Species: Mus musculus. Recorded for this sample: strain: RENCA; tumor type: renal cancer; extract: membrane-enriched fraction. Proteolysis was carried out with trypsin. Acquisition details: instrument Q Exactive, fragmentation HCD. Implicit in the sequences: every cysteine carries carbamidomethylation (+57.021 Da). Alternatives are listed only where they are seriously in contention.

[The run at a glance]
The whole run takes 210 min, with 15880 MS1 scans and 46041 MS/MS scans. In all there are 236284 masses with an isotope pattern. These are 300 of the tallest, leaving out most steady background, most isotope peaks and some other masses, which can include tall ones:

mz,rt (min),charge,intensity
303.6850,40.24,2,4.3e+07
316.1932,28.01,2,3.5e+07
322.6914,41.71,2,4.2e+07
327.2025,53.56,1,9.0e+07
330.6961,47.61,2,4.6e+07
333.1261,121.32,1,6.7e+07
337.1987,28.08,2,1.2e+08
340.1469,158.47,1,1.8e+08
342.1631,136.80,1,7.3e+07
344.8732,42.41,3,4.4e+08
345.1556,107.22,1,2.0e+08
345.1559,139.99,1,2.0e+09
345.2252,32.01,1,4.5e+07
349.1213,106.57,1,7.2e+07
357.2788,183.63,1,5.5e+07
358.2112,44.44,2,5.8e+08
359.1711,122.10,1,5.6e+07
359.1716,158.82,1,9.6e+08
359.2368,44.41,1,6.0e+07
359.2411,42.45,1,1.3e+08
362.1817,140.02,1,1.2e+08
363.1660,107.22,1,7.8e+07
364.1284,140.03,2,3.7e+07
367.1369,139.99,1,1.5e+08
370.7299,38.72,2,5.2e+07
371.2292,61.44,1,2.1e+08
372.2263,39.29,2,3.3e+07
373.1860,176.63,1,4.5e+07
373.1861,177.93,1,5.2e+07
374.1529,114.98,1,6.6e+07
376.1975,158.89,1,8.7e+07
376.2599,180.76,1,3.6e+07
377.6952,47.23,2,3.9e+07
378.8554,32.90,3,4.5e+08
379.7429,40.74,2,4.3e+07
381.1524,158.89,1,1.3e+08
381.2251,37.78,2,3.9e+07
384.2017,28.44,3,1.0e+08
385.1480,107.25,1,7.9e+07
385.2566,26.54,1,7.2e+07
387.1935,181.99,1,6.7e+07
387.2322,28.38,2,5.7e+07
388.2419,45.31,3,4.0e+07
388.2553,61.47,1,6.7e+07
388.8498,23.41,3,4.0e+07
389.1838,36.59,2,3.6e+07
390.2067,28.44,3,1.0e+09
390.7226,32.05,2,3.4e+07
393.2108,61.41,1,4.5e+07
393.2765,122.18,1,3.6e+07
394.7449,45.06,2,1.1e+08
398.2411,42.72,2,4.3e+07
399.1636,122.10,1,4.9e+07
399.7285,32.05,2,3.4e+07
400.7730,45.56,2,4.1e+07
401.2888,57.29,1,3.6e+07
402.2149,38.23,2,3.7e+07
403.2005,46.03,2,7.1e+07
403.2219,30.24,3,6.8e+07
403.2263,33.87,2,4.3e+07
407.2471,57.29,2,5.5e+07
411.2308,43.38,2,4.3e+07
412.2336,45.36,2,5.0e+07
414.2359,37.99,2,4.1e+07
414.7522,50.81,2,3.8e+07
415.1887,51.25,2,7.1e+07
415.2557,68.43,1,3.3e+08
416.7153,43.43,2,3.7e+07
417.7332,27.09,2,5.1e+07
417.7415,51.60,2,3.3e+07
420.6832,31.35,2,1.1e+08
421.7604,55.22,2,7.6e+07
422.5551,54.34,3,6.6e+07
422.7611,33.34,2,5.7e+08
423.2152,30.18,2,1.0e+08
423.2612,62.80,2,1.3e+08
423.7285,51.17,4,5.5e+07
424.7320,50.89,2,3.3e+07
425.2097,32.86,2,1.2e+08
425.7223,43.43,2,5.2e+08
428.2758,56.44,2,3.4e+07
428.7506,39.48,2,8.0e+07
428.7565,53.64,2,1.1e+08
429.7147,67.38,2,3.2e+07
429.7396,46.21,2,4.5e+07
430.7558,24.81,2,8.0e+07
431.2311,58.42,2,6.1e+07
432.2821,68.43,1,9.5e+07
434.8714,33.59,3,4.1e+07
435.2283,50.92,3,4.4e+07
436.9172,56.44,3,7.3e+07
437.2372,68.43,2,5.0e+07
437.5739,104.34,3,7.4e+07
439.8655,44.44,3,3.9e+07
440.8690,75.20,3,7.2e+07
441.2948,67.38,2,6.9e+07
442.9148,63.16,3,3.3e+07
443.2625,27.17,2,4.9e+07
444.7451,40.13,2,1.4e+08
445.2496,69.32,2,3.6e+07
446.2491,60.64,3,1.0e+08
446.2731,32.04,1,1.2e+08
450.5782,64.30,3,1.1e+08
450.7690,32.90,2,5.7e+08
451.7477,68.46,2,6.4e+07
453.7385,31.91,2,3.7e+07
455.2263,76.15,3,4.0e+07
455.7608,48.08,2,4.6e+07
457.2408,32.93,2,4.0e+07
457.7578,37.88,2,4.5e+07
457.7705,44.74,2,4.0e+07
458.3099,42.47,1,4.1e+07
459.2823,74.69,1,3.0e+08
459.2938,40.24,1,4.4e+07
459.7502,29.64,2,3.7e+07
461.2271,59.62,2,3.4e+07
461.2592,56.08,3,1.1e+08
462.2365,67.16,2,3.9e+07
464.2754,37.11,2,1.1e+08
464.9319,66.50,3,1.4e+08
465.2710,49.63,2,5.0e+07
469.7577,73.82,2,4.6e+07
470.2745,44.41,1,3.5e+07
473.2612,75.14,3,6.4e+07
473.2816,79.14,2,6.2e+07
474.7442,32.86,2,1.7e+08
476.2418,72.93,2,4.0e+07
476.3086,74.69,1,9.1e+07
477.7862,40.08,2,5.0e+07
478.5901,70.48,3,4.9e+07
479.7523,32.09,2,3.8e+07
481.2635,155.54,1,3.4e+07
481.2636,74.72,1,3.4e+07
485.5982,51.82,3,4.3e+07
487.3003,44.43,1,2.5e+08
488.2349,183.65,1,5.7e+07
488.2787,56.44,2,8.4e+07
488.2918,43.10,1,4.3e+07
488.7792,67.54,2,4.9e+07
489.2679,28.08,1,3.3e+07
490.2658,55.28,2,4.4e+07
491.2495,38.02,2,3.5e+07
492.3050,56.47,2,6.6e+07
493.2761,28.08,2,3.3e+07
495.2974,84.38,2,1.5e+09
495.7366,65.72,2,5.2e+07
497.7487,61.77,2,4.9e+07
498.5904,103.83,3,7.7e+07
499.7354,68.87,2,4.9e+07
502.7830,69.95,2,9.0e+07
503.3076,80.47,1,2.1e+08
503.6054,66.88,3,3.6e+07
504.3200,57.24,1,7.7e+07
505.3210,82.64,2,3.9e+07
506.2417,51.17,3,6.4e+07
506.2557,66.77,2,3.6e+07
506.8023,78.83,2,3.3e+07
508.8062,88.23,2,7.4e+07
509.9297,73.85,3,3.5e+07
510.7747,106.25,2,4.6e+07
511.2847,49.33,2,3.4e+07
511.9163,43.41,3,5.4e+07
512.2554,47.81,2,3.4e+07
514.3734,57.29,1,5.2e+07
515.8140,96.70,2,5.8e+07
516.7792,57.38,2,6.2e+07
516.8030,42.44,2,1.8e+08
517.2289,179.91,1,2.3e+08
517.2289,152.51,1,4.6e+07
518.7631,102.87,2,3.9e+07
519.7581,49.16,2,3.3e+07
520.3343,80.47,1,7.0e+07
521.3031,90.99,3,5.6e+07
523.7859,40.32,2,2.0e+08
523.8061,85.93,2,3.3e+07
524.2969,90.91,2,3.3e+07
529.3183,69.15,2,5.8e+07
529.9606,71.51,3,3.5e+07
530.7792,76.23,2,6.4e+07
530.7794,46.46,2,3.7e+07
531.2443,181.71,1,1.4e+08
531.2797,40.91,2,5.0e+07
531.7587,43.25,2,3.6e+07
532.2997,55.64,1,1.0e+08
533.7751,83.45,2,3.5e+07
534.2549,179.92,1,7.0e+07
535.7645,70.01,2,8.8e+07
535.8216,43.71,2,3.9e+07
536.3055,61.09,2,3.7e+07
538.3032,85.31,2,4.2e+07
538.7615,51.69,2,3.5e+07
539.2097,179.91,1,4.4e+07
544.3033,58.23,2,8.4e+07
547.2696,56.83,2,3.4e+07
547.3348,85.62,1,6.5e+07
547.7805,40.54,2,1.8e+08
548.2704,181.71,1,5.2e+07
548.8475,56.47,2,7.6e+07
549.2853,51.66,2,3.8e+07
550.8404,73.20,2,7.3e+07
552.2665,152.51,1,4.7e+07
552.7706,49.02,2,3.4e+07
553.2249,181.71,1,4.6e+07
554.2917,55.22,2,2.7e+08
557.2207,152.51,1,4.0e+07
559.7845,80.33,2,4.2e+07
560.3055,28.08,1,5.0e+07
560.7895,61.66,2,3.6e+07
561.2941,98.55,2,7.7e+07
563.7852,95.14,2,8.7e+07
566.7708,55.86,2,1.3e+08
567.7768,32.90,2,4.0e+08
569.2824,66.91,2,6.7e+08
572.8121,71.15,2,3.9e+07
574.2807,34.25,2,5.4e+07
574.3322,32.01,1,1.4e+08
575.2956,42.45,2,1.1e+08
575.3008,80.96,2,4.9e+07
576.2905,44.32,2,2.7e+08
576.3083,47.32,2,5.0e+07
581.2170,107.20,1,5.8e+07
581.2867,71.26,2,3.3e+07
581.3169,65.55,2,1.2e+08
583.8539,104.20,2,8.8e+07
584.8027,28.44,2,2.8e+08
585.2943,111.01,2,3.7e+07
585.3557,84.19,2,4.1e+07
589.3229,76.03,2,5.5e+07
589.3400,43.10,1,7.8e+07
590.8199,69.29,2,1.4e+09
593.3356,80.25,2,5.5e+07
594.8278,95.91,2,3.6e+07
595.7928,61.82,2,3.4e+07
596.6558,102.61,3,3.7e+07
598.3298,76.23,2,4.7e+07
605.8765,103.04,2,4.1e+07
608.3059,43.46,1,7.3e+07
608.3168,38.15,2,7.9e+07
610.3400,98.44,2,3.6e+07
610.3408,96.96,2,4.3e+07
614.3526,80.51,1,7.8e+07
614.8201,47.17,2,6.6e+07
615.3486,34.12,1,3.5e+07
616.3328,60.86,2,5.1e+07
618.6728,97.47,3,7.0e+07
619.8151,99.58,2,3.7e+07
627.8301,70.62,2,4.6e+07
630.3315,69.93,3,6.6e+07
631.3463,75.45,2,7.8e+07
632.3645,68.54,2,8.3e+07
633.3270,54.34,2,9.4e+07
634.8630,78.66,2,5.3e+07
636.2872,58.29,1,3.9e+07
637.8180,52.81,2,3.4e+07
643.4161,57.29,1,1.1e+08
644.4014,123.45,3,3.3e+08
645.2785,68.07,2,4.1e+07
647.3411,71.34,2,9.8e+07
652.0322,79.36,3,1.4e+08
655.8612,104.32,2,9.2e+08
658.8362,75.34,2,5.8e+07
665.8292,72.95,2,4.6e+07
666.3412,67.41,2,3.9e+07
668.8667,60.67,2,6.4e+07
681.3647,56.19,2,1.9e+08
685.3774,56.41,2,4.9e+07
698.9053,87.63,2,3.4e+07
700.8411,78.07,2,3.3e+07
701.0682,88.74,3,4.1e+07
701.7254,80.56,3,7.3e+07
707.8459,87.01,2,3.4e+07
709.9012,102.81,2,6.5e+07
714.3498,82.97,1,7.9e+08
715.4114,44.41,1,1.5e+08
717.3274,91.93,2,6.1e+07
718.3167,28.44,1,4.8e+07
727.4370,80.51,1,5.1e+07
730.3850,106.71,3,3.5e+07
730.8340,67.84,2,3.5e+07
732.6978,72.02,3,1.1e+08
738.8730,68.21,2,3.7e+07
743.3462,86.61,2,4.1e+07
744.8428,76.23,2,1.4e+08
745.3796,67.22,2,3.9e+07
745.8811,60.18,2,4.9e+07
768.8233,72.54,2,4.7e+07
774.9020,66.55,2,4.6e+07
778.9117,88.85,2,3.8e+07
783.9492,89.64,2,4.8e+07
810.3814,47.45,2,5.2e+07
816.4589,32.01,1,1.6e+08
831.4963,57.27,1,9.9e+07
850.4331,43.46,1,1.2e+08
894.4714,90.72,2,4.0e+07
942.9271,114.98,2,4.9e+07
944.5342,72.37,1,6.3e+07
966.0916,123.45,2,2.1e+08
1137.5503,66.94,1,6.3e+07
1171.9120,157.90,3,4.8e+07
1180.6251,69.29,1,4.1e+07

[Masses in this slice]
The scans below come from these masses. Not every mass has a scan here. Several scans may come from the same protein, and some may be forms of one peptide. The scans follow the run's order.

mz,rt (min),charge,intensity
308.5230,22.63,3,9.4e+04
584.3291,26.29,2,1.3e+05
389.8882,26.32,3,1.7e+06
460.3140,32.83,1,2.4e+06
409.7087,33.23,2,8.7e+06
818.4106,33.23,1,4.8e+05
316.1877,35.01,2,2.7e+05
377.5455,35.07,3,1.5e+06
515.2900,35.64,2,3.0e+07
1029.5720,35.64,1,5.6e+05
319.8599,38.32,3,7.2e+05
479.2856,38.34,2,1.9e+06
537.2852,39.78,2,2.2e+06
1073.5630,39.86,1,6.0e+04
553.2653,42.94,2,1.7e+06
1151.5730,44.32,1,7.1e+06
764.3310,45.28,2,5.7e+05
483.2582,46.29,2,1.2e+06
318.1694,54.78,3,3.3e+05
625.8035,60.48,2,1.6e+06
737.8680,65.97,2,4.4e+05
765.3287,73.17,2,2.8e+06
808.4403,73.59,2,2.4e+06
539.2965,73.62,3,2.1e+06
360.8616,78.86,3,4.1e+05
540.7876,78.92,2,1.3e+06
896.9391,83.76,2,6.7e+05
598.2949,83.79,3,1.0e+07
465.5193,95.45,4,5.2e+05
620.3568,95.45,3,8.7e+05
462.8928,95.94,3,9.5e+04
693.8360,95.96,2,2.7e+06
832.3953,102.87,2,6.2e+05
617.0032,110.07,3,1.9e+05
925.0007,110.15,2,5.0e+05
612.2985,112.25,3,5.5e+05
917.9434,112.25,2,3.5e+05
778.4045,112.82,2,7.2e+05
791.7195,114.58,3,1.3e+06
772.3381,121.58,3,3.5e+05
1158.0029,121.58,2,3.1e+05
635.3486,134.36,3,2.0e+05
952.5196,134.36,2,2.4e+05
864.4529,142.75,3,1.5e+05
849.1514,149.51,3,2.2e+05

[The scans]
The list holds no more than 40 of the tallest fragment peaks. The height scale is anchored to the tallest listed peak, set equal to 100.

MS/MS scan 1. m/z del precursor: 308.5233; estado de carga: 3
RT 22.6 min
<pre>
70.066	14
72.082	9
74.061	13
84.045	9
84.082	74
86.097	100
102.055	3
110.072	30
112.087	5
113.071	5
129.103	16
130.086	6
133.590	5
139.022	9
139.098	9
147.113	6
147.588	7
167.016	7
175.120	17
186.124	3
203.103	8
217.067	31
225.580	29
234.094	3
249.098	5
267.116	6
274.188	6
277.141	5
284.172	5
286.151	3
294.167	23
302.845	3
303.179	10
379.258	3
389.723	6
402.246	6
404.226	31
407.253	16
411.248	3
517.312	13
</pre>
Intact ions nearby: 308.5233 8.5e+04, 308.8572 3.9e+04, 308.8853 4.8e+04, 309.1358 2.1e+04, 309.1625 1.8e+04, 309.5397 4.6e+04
First choice: RHLLTQR, high
Source protein: Pre-mRNA-processing-splicing factor 8 (Prpf8, Q99PV0)
Fragment matches:
imm(T): 74.06
imm(Q-NH3): 84.05
imm(L/I): 86.10
imm(H): 110.07
imm(R-NH3): 112.09
b2^2: 147.59
y1: 175.12
b2-NH3: 277.14
y2-NH3: 286.15
b2: 294.17
parent-NH3^3: 302.85
y2: 303.18
a3: 379.26
y3: 404.23
b3: 407.25
y4: 517.31

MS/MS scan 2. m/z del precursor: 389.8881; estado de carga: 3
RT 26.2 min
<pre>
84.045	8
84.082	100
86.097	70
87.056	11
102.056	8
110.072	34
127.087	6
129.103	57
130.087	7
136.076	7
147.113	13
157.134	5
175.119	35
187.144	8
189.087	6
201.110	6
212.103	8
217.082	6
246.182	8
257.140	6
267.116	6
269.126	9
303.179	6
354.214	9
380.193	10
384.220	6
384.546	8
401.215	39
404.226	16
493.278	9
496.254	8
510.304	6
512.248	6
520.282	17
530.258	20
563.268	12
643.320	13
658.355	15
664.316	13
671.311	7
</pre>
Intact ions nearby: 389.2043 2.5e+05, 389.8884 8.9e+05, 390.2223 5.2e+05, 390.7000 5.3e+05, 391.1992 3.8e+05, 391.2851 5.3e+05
First choice: KGPNIKEPER, high
Source protein: Cd155 (Pvr, Q91WP1)
Fragment matches:
imm(E-H2O): 84.05
imm(K-NH3): 84.08
imm(L/I): 86.10
imm(N): 87.06
imm(E): 102.06
y1: 175.12
y3^2: 201.11
internal-GPN: 269.13
b4-NH3: 380.19
y3: 401.22
b5-NH3: 493.28
b5: 510.30
y4-H2O: 512.25
y9^2: 520.28
y4: 530.26
y5: 658.36

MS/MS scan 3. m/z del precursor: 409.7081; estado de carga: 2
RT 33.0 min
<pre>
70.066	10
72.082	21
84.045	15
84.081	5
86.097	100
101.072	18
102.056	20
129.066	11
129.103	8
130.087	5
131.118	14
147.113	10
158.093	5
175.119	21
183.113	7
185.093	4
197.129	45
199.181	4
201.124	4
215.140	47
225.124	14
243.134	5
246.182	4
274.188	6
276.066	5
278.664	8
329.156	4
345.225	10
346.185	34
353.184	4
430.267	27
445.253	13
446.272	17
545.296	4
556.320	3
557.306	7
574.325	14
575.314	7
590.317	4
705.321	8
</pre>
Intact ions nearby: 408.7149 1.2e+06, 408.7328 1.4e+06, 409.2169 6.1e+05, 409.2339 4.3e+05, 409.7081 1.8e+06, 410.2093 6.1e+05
First choice: LCDPSVK, high
Source protein: Mitochondrial amidoxime reducing component 2 (Mtarc2, Q922Q1) (or a close relative)
Fragment matches:
imm(P): 70.07
imm(V): 72.08
imm(K-NH3): 84.08
imm(L/I): 86.10
y1-H2O: 129.10
y1-NH3: 130.09
y1: 147.11
y2: 246.18
y4: 430.27
y5: 545.30
y6: 705.32

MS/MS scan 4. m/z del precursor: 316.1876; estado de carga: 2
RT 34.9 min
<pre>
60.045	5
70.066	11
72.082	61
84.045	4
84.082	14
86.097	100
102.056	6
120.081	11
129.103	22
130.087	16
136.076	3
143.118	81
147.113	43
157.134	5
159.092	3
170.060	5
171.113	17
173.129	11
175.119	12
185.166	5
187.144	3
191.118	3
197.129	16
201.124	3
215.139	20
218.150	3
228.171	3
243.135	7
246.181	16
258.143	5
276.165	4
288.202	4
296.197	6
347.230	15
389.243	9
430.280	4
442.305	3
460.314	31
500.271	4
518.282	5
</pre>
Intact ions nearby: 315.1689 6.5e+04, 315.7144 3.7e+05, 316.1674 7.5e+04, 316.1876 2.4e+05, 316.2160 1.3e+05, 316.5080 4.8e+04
First choice: unassigned

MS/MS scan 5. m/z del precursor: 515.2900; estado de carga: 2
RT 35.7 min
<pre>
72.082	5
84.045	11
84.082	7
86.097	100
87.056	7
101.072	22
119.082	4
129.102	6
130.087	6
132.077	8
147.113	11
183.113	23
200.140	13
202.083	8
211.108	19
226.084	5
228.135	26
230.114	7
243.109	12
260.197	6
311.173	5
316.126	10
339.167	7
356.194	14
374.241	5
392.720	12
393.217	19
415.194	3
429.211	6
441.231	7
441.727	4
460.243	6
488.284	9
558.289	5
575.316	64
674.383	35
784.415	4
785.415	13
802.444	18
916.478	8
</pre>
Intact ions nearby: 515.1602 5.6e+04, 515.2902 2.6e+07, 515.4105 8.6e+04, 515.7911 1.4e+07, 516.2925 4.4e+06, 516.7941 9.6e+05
First choice: LNQVSNNIK, high
Source protein: Very-long-chain 3-oxoacyl-CoA reductase (Hsd17b12, O70503)
Fragment matches:
imm(V): 72.08
imm(Q-NH3): 84.05
imm(K-NH3): 84.08
imm(L/I): 86.10
imm(N): 87.06
imm(Q): 101.07
y1-H2O: 129.10
y1-NH3: 130.09
y1: 147.11
a2: 200.14
internal-SN: 202.08
b2-NH3: 211.11
b2: 228.14
internal-NQ: 243.11
y2: 260.20
internal-SNN: 316.13
b3-NH3: 339.17
b3: 356.19
y3: 374.24
y7-H2O^2: 392.72
y7-NH3^2: 393.22
internal-VSNN: 415.19
internal-NQVS: 429.21
y4: 488.28
y5-NH3: 558.29
y5: 575.32
y6: 674.38
y7-NH3: 785.42
y7: 802.44

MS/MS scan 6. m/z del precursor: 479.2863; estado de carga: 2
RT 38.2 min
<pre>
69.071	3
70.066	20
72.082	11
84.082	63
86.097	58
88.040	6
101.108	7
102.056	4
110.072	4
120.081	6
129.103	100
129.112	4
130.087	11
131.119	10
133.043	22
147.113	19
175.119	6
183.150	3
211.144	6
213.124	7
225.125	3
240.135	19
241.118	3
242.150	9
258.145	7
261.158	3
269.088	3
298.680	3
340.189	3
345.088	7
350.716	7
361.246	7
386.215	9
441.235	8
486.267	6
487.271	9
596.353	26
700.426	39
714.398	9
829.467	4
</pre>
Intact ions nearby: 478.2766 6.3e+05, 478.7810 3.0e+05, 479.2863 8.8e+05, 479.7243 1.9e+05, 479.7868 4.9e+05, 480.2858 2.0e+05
First choice: KEPLETLK, high
Source protein: Mitochondrial amidoxime reducing component 2 (Mtarc2, Q922Q1) (or a close relative)
Fragment matches:
imm(P): 70.07
imm(K-NH3): 84.08
imm(L/I): 86.10
a1: 101.11
imm(E): 102.06
y1-H2O: 129.10
y1-NH3: 130.09
y1: 147.11
b2-H2O: 240.14
b2-NH3: 241.12
b2: 258.15
internal-EPL: 340.19
y6^2: 350.72
y3: 361.25
internal-PLET: 441.24
y6: 700.43
y7: 829.47

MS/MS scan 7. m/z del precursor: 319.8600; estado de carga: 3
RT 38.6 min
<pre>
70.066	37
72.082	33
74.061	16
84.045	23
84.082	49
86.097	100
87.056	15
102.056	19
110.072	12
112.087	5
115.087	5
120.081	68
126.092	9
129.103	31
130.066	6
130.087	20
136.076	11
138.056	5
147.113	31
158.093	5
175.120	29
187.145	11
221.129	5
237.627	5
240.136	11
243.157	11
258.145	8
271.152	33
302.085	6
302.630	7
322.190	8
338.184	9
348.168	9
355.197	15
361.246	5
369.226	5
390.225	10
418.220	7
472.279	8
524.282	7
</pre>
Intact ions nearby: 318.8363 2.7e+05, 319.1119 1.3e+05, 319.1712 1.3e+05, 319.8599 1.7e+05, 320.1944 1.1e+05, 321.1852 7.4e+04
Same neutral mass as scan 6, in a different charge state and at about the same time. Shared peaks include scan 6's b2, y1 and y3.
First choice: KEPLETLK, fairly high
Source protein: Mitochondrial amidoxime reducing component 2 (Mtarc2, Q922Q1) (or a close relative)
Fragment matches:
imm(P): 70.07
y1^2: 74.06
imm(E-H2O): 84.05
imm(K-NH3): 84.08
imm(L/I): 86.10
imm(E): 102.06
y1-H2O: 129.10
y1-NH3: 130.09
y1: 147.11
b2-H2O: 240.14
b2: 258.15
b3: 355.20
y3: 361.25
y4-H2O: 472.28

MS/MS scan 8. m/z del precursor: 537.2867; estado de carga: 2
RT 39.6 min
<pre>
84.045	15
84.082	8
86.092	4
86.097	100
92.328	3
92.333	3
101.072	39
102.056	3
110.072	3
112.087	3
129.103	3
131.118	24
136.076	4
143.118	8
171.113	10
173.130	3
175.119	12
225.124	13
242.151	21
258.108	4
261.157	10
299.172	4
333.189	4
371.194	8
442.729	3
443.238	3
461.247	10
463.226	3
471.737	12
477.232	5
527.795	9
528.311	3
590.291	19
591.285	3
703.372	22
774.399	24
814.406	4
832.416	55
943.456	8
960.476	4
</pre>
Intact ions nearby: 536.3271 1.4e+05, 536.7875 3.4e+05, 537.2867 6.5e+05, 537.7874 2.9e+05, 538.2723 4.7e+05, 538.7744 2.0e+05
First choice: IQELEQSAR, high
Source protein: Vesicle transport protein SEC20 (Bnip1, Q6QD59)
Fragment matches:
imm(E-H2O): 84.05
imm(L/I): 86.10
imm(Q): 101.07
imm(E): 102.06
imm(R-NH3): 112.09
y1: 175.12
b2-NH3: 225.12
b2: 242.15
internal-QE: 258.11
y3: 333.19
b3: 371.19
y4-H2O: 443.24
y4: 461.25
y8-H2O^2: 471.74
y5: 590.29
y6: 703.37
y7-H2O: 814.41
y7: 832.42
y8-NH3: 943.46
y8: 960.48

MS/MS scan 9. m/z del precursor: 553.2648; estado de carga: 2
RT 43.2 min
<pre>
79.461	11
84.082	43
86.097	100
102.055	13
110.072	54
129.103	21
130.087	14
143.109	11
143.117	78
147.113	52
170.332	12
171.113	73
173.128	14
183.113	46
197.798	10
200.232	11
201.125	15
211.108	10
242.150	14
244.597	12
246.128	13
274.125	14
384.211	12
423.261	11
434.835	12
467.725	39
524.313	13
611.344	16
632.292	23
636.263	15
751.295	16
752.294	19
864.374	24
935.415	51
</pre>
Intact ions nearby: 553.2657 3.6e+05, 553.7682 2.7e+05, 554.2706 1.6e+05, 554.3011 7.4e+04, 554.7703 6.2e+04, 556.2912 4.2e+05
First choice: VAALDCAEEK, high
Source protein: Sulfhydryl oxidase 2 (Qsox2, Q3TMX7)
Fragment matches:
imm(K-NH3): 84.08
imm(L/I): 86.10
imm(E): 102.06
y1-H2O: 129.10
y1-NH3: 130.09
a2: 143.12
y1: 147.11
b2: 171.11
b3: 242.15
y5: 636.26
y6: 751.30
y7: 864.37
y8: 935.42

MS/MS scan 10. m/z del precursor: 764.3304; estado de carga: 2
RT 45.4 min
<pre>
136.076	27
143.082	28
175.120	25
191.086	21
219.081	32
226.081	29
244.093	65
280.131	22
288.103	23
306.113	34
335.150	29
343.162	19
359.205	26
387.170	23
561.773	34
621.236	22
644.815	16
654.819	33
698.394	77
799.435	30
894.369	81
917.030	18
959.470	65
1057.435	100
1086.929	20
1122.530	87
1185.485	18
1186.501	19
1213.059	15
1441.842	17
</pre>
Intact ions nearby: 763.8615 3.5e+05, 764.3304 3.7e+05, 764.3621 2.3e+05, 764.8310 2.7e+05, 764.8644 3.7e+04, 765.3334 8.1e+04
First choice: ENVQYSSVNGDCR, high
Source protein: Cd155 (Pvr, Q91WP1)
Fragment matches:
imm(Y): 136.08
y1: 175.12
b2-H2O: 226.08
b2: 244.09
y2: 335.15
b3: 343.16
y5: 621.24
y8: 894.37
y9: 1057.44
y10: 1185.49
Probable second peptide in the scan: SMSVYCTPNKPSR, 2+, precursor 763.86. Ions: b2 219.08, b3 306.11, y3 359.21, y6 698.39, y8 959.47, y9 1122.53

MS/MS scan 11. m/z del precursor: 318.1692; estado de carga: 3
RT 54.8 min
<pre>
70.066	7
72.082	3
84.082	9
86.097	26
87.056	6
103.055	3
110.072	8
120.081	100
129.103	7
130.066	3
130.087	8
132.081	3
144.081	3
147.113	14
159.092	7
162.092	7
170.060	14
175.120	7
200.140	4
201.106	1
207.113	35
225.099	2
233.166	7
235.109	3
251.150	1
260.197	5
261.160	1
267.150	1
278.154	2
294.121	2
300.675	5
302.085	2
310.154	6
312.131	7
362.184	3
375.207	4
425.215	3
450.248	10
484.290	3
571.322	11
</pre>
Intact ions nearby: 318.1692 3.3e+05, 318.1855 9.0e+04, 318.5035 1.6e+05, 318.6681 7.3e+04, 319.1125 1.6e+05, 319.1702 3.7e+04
First choice: SFFSSHLK, high
Source protein: Sulfhydryl oxidase 2 (Qsox2, Q3TMX7)
Fragment matches:
imm(K-NH3): 84.08
imm(L/I): 86.10
imm(H): 110.07
imm(F): 120.08
y1-H2O: 129.10
y1-NH3: 130.09
y1: 147.11
a2: 207.11
internal-SH: 225.10
b2: 235.11
internal-HL: 251.15
y2: 260.20
internal-SSH-H2O: 294.12
internal-SSH: 312.13
internal-SSHL: 425.22
y4: 484.29
y5: 571.32

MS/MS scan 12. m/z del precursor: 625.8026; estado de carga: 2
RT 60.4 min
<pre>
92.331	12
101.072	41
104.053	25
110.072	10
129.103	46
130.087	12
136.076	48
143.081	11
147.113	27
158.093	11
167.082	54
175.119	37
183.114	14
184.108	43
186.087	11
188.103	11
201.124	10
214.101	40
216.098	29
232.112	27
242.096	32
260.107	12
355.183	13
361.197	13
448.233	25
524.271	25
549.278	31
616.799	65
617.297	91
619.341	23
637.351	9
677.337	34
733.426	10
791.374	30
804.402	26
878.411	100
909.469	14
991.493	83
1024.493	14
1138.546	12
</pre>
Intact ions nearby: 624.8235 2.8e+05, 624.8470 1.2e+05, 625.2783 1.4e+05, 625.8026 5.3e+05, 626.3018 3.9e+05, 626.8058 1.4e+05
First choice: QMLSNQTSWR, high
Source protein: Vesicle transport protein SEC20 (Bnip1, Q6QD59)
Fragment matches:
a1: 101.07
imm(M): 104.05
y1-NH3: 158.09
y1: 175.12
internal-LS-H2O: 183.11
internal-LS: 201.12
a2: 232.11
b2-H2O: 242.10
b2: 260.11
b3-H2O: 355.18
y2: 361.20
y3: 448.23
y4: 549.28
parent-H2O^2: 616.80
parent-NH3^2: 617.30
y5: 677.34
y6: 791.37
y7: 878.41
y8: 991.49
Probable second peptide in the scan: LNDGSQITFEK, 2+, precursor 626.32. Ions: y1 147.11, y4 524.27, y8 909.47, y9 1024.49, y10 1138.55

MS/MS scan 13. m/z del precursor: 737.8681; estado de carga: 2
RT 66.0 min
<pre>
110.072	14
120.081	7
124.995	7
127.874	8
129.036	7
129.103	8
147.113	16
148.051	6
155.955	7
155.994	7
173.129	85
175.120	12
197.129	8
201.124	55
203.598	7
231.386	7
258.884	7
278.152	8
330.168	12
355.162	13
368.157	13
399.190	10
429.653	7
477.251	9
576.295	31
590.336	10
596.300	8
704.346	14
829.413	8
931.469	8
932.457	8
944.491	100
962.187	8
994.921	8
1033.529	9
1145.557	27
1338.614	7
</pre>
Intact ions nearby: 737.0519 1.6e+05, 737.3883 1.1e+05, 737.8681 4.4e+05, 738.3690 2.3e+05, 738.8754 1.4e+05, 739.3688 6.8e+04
First choice: SLESNPEQLQAMK, high
Source protein: Putative helicase MOV-10 (Mov10, P23249)
Fragment matches:
y1-H2O: 129.10
y1: 147.11
a2: 173.13
b2: 201.12
y2: 278.15
b3: 330.17
internal-PEQ: 355.16
b4-H2O: 399.19
y4: 477.25
y5: 590.34
y8: 944.49
y10: 1145.56

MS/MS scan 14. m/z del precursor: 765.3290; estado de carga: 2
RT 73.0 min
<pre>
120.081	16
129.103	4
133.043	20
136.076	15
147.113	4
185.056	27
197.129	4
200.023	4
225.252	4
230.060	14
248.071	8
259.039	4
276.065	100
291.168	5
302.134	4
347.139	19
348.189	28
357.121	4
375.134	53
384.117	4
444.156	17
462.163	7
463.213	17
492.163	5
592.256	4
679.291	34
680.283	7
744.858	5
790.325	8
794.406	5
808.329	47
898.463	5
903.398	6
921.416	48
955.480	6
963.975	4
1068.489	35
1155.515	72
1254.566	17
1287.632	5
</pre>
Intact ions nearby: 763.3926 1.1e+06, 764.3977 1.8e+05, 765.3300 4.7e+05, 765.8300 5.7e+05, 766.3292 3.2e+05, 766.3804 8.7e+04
First choice: CDVSFLESEDGSGK, high
Source protein: Hexokinase-2 (Hk2, O08528)
Fragment matches:
imm(F): 120.08
y1-H2O: 129.10
a1: 133.04
y1: 147.11
a2: 248.07
b2: 276.07
y3: 291.17
internal-DVS: 302.13
a3: 347.14
y4: 348.19
b3-H2O: 357.12
b3: 375.13
b4-H2O: 444.16
b4: 462.16
y5: 463.21
y6: 592.26
y7: 679.29
y8-H2O: 790.33
y8: 808.33
y9-H2O: 903.40
y9: 921.42
y10: 1068.49
y11: 1155.52
y12: 1254.57

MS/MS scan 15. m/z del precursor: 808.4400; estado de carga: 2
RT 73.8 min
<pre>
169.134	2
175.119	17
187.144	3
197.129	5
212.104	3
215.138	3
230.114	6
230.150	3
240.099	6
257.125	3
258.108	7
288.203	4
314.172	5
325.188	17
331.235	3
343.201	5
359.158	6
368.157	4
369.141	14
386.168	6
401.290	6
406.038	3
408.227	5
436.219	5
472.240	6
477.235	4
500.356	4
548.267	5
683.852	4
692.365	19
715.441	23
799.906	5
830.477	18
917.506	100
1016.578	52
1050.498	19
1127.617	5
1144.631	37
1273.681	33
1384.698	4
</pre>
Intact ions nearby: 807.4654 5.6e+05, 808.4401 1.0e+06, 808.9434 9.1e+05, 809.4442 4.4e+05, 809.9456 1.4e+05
First choice: LTQEQVSDSQVLIR, high
Source protein: ER membrane protein complex subunit 3 (Emc3, Q99KI3)
Fragment matches:
y1: 175.12
a2: 187.14
b2-H2O: 197.13
internal-TQ-H2O: 212.10
b2: 215.14
internal-TQ: 230.11
internal-QE-H2O: 240.10
internal-QE: 258.11
y2: 288.20
b3-H2O: 325.19
b3: 343.20
internal-TQE: 359.16
internal-QEQ-H2O: 368.16
internal-QEQ: 386.17
y3: 401.29
b4: 472.24
y4: 500.36
y12-H2O^2: 692.37
y6: 715.44
y7: 830.48
y8: 917.51
y9: 1016.58
y10-NH3: 1127.62
y10: 1144.63
y11: 1273.68
y12-NH3: 1384.70

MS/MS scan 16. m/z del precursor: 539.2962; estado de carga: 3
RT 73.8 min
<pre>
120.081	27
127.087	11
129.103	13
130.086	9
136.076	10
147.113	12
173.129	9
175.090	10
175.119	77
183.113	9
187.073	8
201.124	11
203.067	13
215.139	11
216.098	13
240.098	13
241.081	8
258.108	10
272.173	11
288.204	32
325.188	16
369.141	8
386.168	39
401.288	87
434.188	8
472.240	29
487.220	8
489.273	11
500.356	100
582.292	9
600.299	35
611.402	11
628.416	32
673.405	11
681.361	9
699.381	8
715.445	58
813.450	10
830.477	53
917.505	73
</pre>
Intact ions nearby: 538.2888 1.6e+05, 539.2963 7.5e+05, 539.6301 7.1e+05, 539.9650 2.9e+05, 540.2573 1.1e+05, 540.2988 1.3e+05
Same neutral mass as scan 15, at another charge and at about the same time. The peaks in common include that scan's b4, y1, y2, y3, y4, y6, y7 and y8.
First choice: LTQEQVSDSQVLIR, high
Source protein: ER membrane protein complex subunit 3 (Emc3, Q99KI3)
Fragment matches:
y1: 175.12
internal-SD: 203.07
b2: 215.14
internal-SQ: 216.10
internal-QE-H2O: 240.10
internal-QE: 258.11
y2: 288.20
b3-H2O: 325.19
internal-QEQ: 386.17
y3: 401.29
b4: 472.24
y4: 500.36
b5-H2O: 582.29
b5: 600.30
y5: 628.42
b6-H2O: 681.36
y6: 715.45
y7-NH3: 813.45
y7: 830.48
y8: 917.51

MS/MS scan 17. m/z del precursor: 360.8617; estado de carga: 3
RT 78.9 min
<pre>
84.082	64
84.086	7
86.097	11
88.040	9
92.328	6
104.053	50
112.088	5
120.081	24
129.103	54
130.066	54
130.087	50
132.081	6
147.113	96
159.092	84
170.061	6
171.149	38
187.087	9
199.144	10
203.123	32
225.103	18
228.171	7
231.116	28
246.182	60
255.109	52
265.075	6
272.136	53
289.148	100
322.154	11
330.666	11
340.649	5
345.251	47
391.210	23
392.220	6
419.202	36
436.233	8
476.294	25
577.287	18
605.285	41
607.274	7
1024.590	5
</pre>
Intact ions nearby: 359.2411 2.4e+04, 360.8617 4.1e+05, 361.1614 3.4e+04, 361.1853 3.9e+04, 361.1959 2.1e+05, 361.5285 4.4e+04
First choice: DRFWMVVK, high
Source protein: Mitochondrial amidoxime reducing component 2 (Mtarc2, Q922Q1)
Fragment matches:
imm(K-NH3): 84.08
a1: 88.04
imm(M): 104.05
imm(R-NH3): 112.09
imm(F): 120.08
y1-H2O: 129.10
y1-NH3: 130.09
y1: 147.11
imm(W): 159.09
internal-VV-CO: 171.15
internal-VV: 199.14
internal-MV-CO: 203.12
y2-H2O: 228.17
internal-MV: 231.12
y2: 246.18
b2-NH3: 255.11
b2: 272.14
y3: 345.25
a3: 391.21
b3: 419.20
y4: 476.29
a4: 577.29
b4: 605.29

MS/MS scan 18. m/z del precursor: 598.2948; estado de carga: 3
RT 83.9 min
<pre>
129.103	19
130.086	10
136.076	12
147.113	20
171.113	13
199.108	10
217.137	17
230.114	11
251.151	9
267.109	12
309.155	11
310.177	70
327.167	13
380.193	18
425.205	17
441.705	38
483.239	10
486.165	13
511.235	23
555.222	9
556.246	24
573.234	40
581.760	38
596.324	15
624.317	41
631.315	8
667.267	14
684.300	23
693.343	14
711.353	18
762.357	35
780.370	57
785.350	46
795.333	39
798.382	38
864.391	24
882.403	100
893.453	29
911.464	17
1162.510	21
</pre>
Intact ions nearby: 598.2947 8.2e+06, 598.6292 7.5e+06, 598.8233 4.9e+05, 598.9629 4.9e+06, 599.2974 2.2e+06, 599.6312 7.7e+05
First choice: MLEHLSSLPTQMDYK, high
Source protein: Signal peptidase complex subunit 1 (Spcs1, Q9D958)
Fragment matches:
y1-H2O: 129.10
y1-NH3: 130.09
imm(Y): 136.08
y1: 147.11
internal-PT-CO: 171.11
internal-PT: 199.11
a2: 217.14
internal-TQ: 230.11
internal-HL: 251.15
internal-EH: 267.11
internal-PTQ-H2O: 309.16
y2: 310.18
internal-PTQ: 327.17
internal-LEH: 380.19
y3: 425.21
y7^2: 441.71
a4: 483.24
b4: 511.24
y4: 556.25
internal-PTQMD: 573.23
a5: 596.32
b5: 624.32
y5: 684.30
b6-H2O: 693.34
b6: 711.35
b7-H2O: 780.37
y6: 785.35
b7: 798.38
y7-H2O: 864.39
y7: 882.40
b8-H2O: 893.45
b8: 911.46

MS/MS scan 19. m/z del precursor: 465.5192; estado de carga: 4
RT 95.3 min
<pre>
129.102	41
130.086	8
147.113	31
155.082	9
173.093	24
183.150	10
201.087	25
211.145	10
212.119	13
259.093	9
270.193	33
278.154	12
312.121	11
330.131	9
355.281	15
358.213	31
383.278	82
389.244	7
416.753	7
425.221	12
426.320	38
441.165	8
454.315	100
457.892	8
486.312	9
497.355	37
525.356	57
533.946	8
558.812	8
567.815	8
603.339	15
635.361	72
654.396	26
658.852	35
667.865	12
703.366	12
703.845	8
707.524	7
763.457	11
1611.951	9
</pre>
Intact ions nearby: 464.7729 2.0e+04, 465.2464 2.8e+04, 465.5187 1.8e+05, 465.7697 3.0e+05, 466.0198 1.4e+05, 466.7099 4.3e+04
First choice: RLLAAEAEELKPLFMK, high
Source protein: Sterol O-acyltransferase 1 (Soat1, Q61263)
Fragment matches:
y1-H2O: 129.10
y1-NH3: 130.09
y1: 147.11
internal-AE-CO: 173.09
internal-PL-CO: 183.15
internal-AE: 201.09
internal-PL: 211.15
internal-EE: 259.09
b2: 270.19
y2: 278.15
internal-EAE-H2O: 312.12
internal-EAE: 330.13
a3: 355.28
internal-PLF: 358.21
b3: 383.28
y3: 425.22
a4: 426.32
b4: 454.32
internal-KPLF: 486.31
a5: 497.36
b5: 525.36
y9-H2O^2: 558.81
y9^2: 567.82
y10^2: 603.34
y5: 635.36
b6: 654.40
y11-H2O^2: 658.85
y11^2: 667.87
y12^2: 703.37
y6: 763.46

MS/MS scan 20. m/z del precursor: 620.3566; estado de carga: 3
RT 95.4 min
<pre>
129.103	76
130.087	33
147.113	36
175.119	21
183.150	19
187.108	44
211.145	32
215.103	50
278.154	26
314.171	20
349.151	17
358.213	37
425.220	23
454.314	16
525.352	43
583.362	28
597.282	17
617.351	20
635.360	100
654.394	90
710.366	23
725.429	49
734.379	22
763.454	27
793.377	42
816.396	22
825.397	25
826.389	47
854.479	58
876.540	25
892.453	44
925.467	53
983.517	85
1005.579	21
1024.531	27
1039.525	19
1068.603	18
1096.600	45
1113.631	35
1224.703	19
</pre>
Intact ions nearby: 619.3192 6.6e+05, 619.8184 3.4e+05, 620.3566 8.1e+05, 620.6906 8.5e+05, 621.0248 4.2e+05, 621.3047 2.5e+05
Same neutral mass as scan 19, in a different charge state and at about the same time. Shared peaks include scan 19's b4, b5, b6, y1, y2, y3, y5 and y6.
First choice: RLLAAEAEELKPLFMK, high
Source protein: Sterol O-acyltransferase 1 (Soat1, Q61263)
Fragment matches:
y1-H2O: 129.10
y1-NH3: 130.09
y1: 147.11
internal-PL-CO: 183.15
internal-PL: 211.15
y2: 278.15
internal-PLF: 358.21
y3: 425.22
b4: 454.31
b5: 525.35
y5: 635.36
b6: 654.39
b7: 725.43
y6: 763.45
b8: 854.48
y7: 876.54
b9: 983.52
y8: 1005.58
a10: 1068.60
b10: 1096.60
b11: 1224.70
Probable second peptide in the scan: DVVVDLVCYR, 2+, precursor 619.32. Ions: y1 175.12, b2 215.10, b3 314.17, y4 597.28, y5 710.37, y6 825.40

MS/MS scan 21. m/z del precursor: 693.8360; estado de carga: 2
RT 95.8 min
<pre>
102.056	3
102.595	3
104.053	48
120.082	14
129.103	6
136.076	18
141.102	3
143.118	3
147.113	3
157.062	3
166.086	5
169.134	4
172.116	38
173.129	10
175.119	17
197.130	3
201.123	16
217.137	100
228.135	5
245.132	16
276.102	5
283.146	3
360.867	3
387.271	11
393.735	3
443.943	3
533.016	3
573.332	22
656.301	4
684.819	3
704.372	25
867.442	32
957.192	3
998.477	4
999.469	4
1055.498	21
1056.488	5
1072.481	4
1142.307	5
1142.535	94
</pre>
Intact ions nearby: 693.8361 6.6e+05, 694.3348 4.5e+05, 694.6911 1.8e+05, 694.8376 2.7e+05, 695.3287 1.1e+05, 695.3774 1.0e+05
First choice: MISGMYMGELVR, high
Source protein: Hexokinase-2 (Hk2, O08528)
Fragment matches:
imm(E): 102.06
imm(M): 104.05
imm(Y): 136.08
internal-IS-CO: 173.13
y1: 175.12
internal-IS: 201.12
a2: 217.14
b2: 245.13
internal-SGM: 276.10
y3: 387.27
y5: 573.33
parent-H2O^2: 684.82
y6: 704.37
y7: 867.44
y8: 998.48
y9: 1055.50
y10: 1142.54

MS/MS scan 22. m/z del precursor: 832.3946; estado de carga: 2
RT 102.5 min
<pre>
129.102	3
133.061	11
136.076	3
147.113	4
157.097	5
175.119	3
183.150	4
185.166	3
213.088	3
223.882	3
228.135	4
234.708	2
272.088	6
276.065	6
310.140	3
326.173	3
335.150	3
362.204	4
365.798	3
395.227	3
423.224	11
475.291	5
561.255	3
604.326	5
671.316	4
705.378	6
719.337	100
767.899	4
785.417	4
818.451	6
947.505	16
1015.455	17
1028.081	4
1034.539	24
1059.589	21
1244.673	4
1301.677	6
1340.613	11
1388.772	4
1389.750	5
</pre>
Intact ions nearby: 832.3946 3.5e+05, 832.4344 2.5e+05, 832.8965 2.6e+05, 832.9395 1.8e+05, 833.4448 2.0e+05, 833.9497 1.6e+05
First choice: DCSGPLSELTELNTK, fairly high
Source protein: Vesicle transport protein SEC20 (Bnip1, Q6QD59)
Fragment matches:
y1-H2O: 129.10
y1: 147.11
b2: 276.07
y3: 362.20
y4: 475.29
y5: 604.33
y6: 705.38
y8: 947.51
y9: 1034.54
y11: 1244.67

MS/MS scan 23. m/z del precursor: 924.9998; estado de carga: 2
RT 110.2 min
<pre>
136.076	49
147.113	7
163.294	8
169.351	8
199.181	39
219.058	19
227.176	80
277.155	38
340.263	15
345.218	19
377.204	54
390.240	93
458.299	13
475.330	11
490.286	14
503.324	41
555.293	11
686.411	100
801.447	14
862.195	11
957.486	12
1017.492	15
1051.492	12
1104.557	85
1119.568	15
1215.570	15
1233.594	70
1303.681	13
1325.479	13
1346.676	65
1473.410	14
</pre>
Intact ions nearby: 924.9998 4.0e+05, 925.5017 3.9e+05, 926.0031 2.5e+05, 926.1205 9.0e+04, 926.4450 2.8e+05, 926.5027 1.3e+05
First choice: LLYLLESTDDPVITEK, high
Source protein: Armadillo repeat-containing protein 10 (Armc10, Q9D0L7)
Fragment matches:
imm(Y): 136.08
y1: 147.11
a2: 199.18
b2: 227.18
internal-LY: 277.16
y3: 377.20
b3: 390.24
a4: 475.33
y4: 490.29
b4: 503.32
y6: 686.41
y7: 801.45
y9: 1017.49
y10: 1104.56
y11-H2O: 1215.57
y11: 1233.59
y12: 1346.68

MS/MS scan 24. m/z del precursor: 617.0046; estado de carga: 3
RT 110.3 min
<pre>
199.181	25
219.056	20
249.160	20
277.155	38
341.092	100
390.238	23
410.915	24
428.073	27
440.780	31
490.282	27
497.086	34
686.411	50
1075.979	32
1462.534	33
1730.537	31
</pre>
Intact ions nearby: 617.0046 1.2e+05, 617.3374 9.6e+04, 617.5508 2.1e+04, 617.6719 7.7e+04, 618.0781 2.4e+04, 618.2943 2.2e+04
Same neutral mass as scan 23, at another charge and at about the same time. The peaks in common include scan 23's b3, y4 and y6.
First choice: LLYLLESTDDPVITEK, low
Source protein: Armadillo repeat-containing protein 10 (Armc10, Q9D0L7), if the peptide is right
Fragment matches:
a2: 199.18
b3: 390.24
y4: 490.28
y6: 686.41

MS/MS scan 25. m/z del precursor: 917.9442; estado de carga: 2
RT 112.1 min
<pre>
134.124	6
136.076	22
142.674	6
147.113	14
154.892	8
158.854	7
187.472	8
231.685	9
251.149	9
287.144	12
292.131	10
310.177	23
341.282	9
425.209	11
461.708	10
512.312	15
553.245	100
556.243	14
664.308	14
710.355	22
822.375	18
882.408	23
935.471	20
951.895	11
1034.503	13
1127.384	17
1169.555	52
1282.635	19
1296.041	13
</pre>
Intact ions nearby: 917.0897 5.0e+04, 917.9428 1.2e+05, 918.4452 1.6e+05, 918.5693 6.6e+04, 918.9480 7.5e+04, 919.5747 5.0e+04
Against scan 18, this peptide measures about 42.01 Da heavier. The peaks in common include that scan's y1, y2, y3, y4 and y7. Shifted by that mass: scan 18's b4 to 553.25.
First choice: [+42.0106]-MLEHLSSLPTQMDYK, high
Source protein: Signal peptidase complex subunit 1 (Spcs1, Q9D958)
Fragment matches:
imm(Y): 136.08
y1: 147.11
internal-HL: 251.15
b2: 287.14
y2: 310.18
y3: 425.21
b4: 553.25
y4: 556.24
y12^2: 710.36
b7-H2O: 822.38
y7: 882.41
b8-H2O: 935.47
y10: 1169.56
y11: 1282.64

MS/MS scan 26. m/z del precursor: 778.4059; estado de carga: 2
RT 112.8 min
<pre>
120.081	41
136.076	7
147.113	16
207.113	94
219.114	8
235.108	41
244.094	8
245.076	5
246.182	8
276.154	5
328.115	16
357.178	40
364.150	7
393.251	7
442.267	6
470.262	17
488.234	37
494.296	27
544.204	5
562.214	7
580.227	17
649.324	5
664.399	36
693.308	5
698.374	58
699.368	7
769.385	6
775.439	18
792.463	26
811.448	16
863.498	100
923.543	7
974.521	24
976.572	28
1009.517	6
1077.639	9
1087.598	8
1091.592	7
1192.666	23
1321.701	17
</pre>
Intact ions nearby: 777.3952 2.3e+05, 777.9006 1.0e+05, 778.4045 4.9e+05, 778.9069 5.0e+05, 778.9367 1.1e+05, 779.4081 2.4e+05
First choice: SFEDTIAQGITFVK, high
Source protein: Thioredoxin domain-containing protein 5 (Txndc5, Q91W90)
Fragment matches:
imm(F): 120.08
y1: 147.11
a2: 207.11
b2: 235.11
internal-ED: 245.08
y2: 246.18
b3: 364.15
y3: 393.25
y4: 494.30
b5-H2O: 562.21
b5: 580.23
y6: 664.40
b6: 693.31
y7-NH3: 775.44
y7: 792.46
y8: 863.50
y9: 976.57
y10: 1077.64
y11: 1192.67
y12: 1321.70
Probable second peptide in the scan: LDQLIYIPLPDEK, 2+, precursor 778.94. Ions: y2 276.15, b3 357.18, b4 470.26, y4 488.23, y6 698.37, y8 974.52, y9 1087.60

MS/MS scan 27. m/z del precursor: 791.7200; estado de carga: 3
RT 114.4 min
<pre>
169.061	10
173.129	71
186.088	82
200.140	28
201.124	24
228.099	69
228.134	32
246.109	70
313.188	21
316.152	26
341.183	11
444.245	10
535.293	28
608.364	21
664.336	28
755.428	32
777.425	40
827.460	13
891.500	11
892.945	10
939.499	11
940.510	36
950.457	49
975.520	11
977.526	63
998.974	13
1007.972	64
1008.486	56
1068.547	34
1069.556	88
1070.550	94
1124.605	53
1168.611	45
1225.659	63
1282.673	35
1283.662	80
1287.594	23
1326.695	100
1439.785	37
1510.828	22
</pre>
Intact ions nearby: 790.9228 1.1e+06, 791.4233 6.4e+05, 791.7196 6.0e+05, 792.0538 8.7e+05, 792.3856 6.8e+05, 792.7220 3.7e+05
First choice: SASLDN[+0.9840]GGCALTTFSILEEMKK, high
Source protein: Sterol O-acyltransferase 1 (Soat1, Q61263)
Fragment matches:
internal-SL-CO: 173.13
internal-SL: 201.12
b3-H2O: 228.10
b3: 246.11
internal-SLD: 316.15
b4-H2O: 341.18
y4: 535.29
y5: 664.34
y6: 777.43
y16^2: 892.95
y17^2: 950.46
y8: 977.53
y18-H2O^2: 998.97
y18^2: 1007.97
y9: 1124.61
y10: 1225.66
y11: 1326.70
y12: 1439.79
y13: 1510.83

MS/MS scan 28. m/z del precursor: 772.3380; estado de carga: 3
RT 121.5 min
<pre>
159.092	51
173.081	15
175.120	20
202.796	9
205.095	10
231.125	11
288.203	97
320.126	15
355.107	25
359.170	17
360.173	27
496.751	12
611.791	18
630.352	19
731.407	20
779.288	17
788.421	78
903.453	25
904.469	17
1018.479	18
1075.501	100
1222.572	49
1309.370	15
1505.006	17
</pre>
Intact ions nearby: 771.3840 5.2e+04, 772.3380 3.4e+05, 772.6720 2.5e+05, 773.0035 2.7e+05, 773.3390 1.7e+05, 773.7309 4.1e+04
First choice: MCINMEWGAFGDDGTLNDIR, high
Source protein: Hexokinase-2 (Hk2, O08528)
Fragment matches:
imm(W): 159.09
y1: 175.12
internal-FG: 205.10
y2: 288.20
internal-FGD: 320.13
y11^2: 611.79
y5: 630.35
y6: 731.41
b6: 779.29
y7: 788.42
y8: 903.45
y9: 1018.48
y10: 1075.50
y11: 1222.57

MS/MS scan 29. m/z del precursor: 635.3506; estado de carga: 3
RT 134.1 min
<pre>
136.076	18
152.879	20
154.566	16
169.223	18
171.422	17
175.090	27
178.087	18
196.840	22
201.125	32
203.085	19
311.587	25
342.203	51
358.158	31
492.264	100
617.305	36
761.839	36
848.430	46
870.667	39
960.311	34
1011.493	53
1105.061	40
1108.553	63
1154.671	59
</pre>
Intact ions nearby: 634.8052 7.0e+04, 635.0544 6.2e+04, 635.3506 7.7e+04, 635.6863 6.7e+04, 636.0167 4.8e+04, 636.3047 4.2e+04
First choice: EVILDLIPYENIMVSR, fairly high
Source protein: Sulfhydryl oxidase 2 (Qsox2, Q3TMX7)
Fragment matches:
imm(Y): 136.08
a2: 201.13
b3: 342.20
y4: 492.26
y7: 848.43
y8: 1011.49
y9: 1108.55

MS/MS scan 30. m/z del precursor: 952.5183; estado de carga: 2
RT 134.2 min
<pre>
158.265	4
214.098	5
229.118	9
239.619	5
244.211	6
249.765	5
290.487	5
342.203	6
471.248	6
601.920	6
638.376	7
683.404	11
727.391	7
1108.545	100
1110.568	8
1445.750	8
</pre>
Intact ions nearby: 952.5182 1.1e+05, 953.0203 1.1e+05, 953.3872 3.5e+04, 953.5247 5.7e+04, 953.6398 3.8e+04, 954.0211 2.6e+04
First choice: EVILDLIPYENIMVSR, fairly high
Source protein: Sulfhydryl oxidase 2 (Qsox2, Q3TMX7)
Fragment matches:
b2: 229.12
b3: 342.20
b6: 683.40
y9: 1108.55

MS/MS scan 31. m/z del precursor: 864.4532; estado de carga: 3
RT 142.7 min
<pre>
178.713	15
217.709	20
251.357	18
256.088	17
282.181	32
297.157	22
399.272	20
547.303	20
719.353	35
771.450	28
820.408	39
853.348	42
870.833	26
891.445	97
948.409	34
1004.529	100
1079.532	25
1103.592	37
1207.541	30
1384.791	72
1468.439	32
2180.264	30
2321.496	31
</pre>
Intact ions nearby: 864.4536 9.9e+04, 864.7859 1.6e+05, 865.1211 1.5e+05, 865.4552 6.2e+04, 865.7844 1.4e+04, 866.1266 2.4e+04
First choice: FCSETIDIIQPALVLATGDLTDAK, fairly high
Source protein: Transmembrane protein 62 (Tmem62, Q8BXJ9)
Fragment matches:
internal-PAL: 282.18
internal-QPA: 297.16
y5: 547.30
y7: 719.35
y8: 820.41
b7: 853.35
y9: 891.45
b8-H2O: 948.41
y10: 1004.53
y11: 1103.59
y14: 1384.79

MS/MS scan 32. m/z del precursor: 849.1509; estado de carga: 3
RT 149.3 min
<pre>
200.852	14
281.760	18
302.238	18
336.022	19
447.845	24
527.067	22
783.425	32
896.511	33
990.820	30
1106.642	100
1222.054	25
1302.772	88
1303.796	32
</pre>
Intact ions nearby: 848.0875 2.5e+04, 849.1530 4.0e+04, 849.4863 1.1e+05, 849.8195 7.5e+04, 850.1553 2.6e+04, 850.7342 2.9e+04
First choice: GVILNISSASGMLPVPLLTIYSATK, low
Source protein: Very-long-chain 3-oxoacyl-CoA reductase (Hsd17b12, O70503), if the peptide is right
Fragment matches:
y7: 783.43
y8: 896.51
y10: 1106.64
y12: 1302.77

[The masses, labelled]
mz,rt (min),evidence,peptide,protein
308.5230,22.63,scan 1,RHLLTQR,Prpf8
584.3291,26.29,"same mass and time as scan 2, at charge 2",KGPNIKEPER,Pvr
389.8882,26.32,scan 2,KGPNIKEPER,Pvr
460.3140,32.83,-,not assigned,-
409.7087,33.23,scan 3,LCDPSVK,Mtarc2 (or a close relative)
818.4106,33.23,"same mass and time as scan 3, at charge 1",LCDPSVK,Mtarc2 (or a close relative)
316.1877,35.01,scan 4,not assigned,-
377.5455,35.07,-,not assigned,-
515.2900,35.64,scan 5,LNQVSNNIK,Hsd17b12
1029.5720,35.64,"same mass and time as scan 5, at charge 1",LNQVSNNIK,Hsd17b12
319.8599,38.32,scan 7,KEPLETLK,Mtarc2 (or a close relative)
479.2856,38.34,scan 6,KEPLETLK,Mtarc2 (or a close relative)
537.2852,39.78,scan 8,IQELEQSAR,Bnip1
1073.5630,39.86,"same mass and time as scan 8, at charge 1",IQELEQSAR,Bnip1
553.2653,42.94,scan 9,VAALDCAEEK,Qsox2
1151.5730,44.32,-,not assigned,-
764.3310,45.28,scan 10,ENVQYSSVNGDCR,Pvr
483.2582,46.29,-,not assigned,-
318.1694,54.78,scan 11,SFFSSHLK,Qsox2
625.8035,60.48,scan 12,QMLSNQTSWR,Bnip1
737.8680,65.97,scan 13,SLESNPEQLQAMK,Mov10
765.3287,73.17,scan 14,CDVSFLESEDGSGK,Hk2
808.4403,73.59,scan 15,LTQEQVSDSQVLIR,Emc3
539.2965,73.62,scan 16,LTQEQVSDSQVLIR,Emc3
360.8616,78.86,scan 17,DRFWMVVK,Mtarc2
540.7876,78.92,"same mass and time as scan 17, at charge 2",DRFWMVVK,Mtarc2
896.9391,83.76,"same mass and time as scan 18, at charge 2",MLEHLSSLPTQMDYK,Spcs1
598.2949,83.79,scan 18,MLEHLSSLPTQMDYK,Spcs1
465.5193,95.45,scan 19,RLLAAEAEELKPLFMK,Soat1
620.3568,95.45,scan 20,RLLAAEAEELKPLFMK,Soat1
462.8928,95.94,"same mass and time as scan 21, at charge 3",MISGMYMGELVR,Hk2
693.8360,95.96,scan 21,MISGMYMGELVR,Hk2
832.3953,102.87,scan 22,DCSGPLSELTELNTK,Bnip1
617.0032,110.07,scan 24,LLYLLESTDDPVITEK (uncertain),"Armc10, if the peptide is right"
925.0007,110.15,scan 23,LLYLLESTDDPVITEK,Armc10
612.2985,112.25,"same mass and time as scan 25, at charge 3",[+42.0106]-MLEHLSSLPTQMDYK,Spcs1
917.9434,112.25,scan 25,[+42.0106]-MLEHLSSLPTQMDYK,Spcs1
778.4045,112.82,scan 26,SFEDTIAQGITFVK,Txndc5
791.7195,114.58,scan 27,SASLDN[+0.9840]GGCALTTFSILEEMKK,Soat1
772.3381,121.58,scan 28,MCINMEWGAFGDDGTLNDIR,Hk2
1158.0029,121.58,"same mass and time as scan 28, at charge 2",MCINMEWGAFGDDGTLNDIR,Hk2
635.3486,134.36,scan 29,EVILDLIPYENIMVSR,Qsox2
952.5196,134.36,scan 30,EVILDLIPYENIMVSR,Qsox2
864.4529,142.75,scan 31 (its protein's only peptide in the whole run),FCSETIDIIQPALVLATGDLTDAK,Tmem62 (rests on one peptide)
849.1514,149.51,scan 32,GVILNISSASGMLPVPLLTIYSATK (uncertain),"Hsd17b12, if the peptide is right"

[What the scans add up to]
- Scans 2 and 10: 2 peptides of Cd155 (Pvr, Q91WP1). These scans cover residues 84-93 and 387-399 of its 408 residues.
- Scans 3, 6, 7 and 17: 3 peptides of Mitochondrial amidoxime reducing component 2 (Mtarc2, Q922Q1). These scans cover residues 90-97, 289-296 and 300-306 of its 338 residues. 2 of the peptides could also come from a close relative.
- Scans 8, 12 and 22: 3 peptides of Vesicle transport protein SEC20 (Bnip1, Q6QD59). These scans cover residues 32-46, 58-66 and 87-96 of its 228 residues.
- Scans 9, 11, 29 and 30: 3 peptides of Sulfhydryl oxidase 2 (Qsox2, Q3TMX7). These scans cover residues 111-120, 219-234 and 274-281 of its 692 residues.
- Scans 14, 21 and 28: 3 peptides of Hexokinase-2 (Hk2, O08528). These scans cover residues 255-274, 296-307 and 886-899 of its 917 residues.
- Scans 19, 20 and 27: 2 peptides of Sterol O-acyltransferase 1 (Soat1, Q61263). These scans cover residues 42-57 and 74-95 of its 540 residues.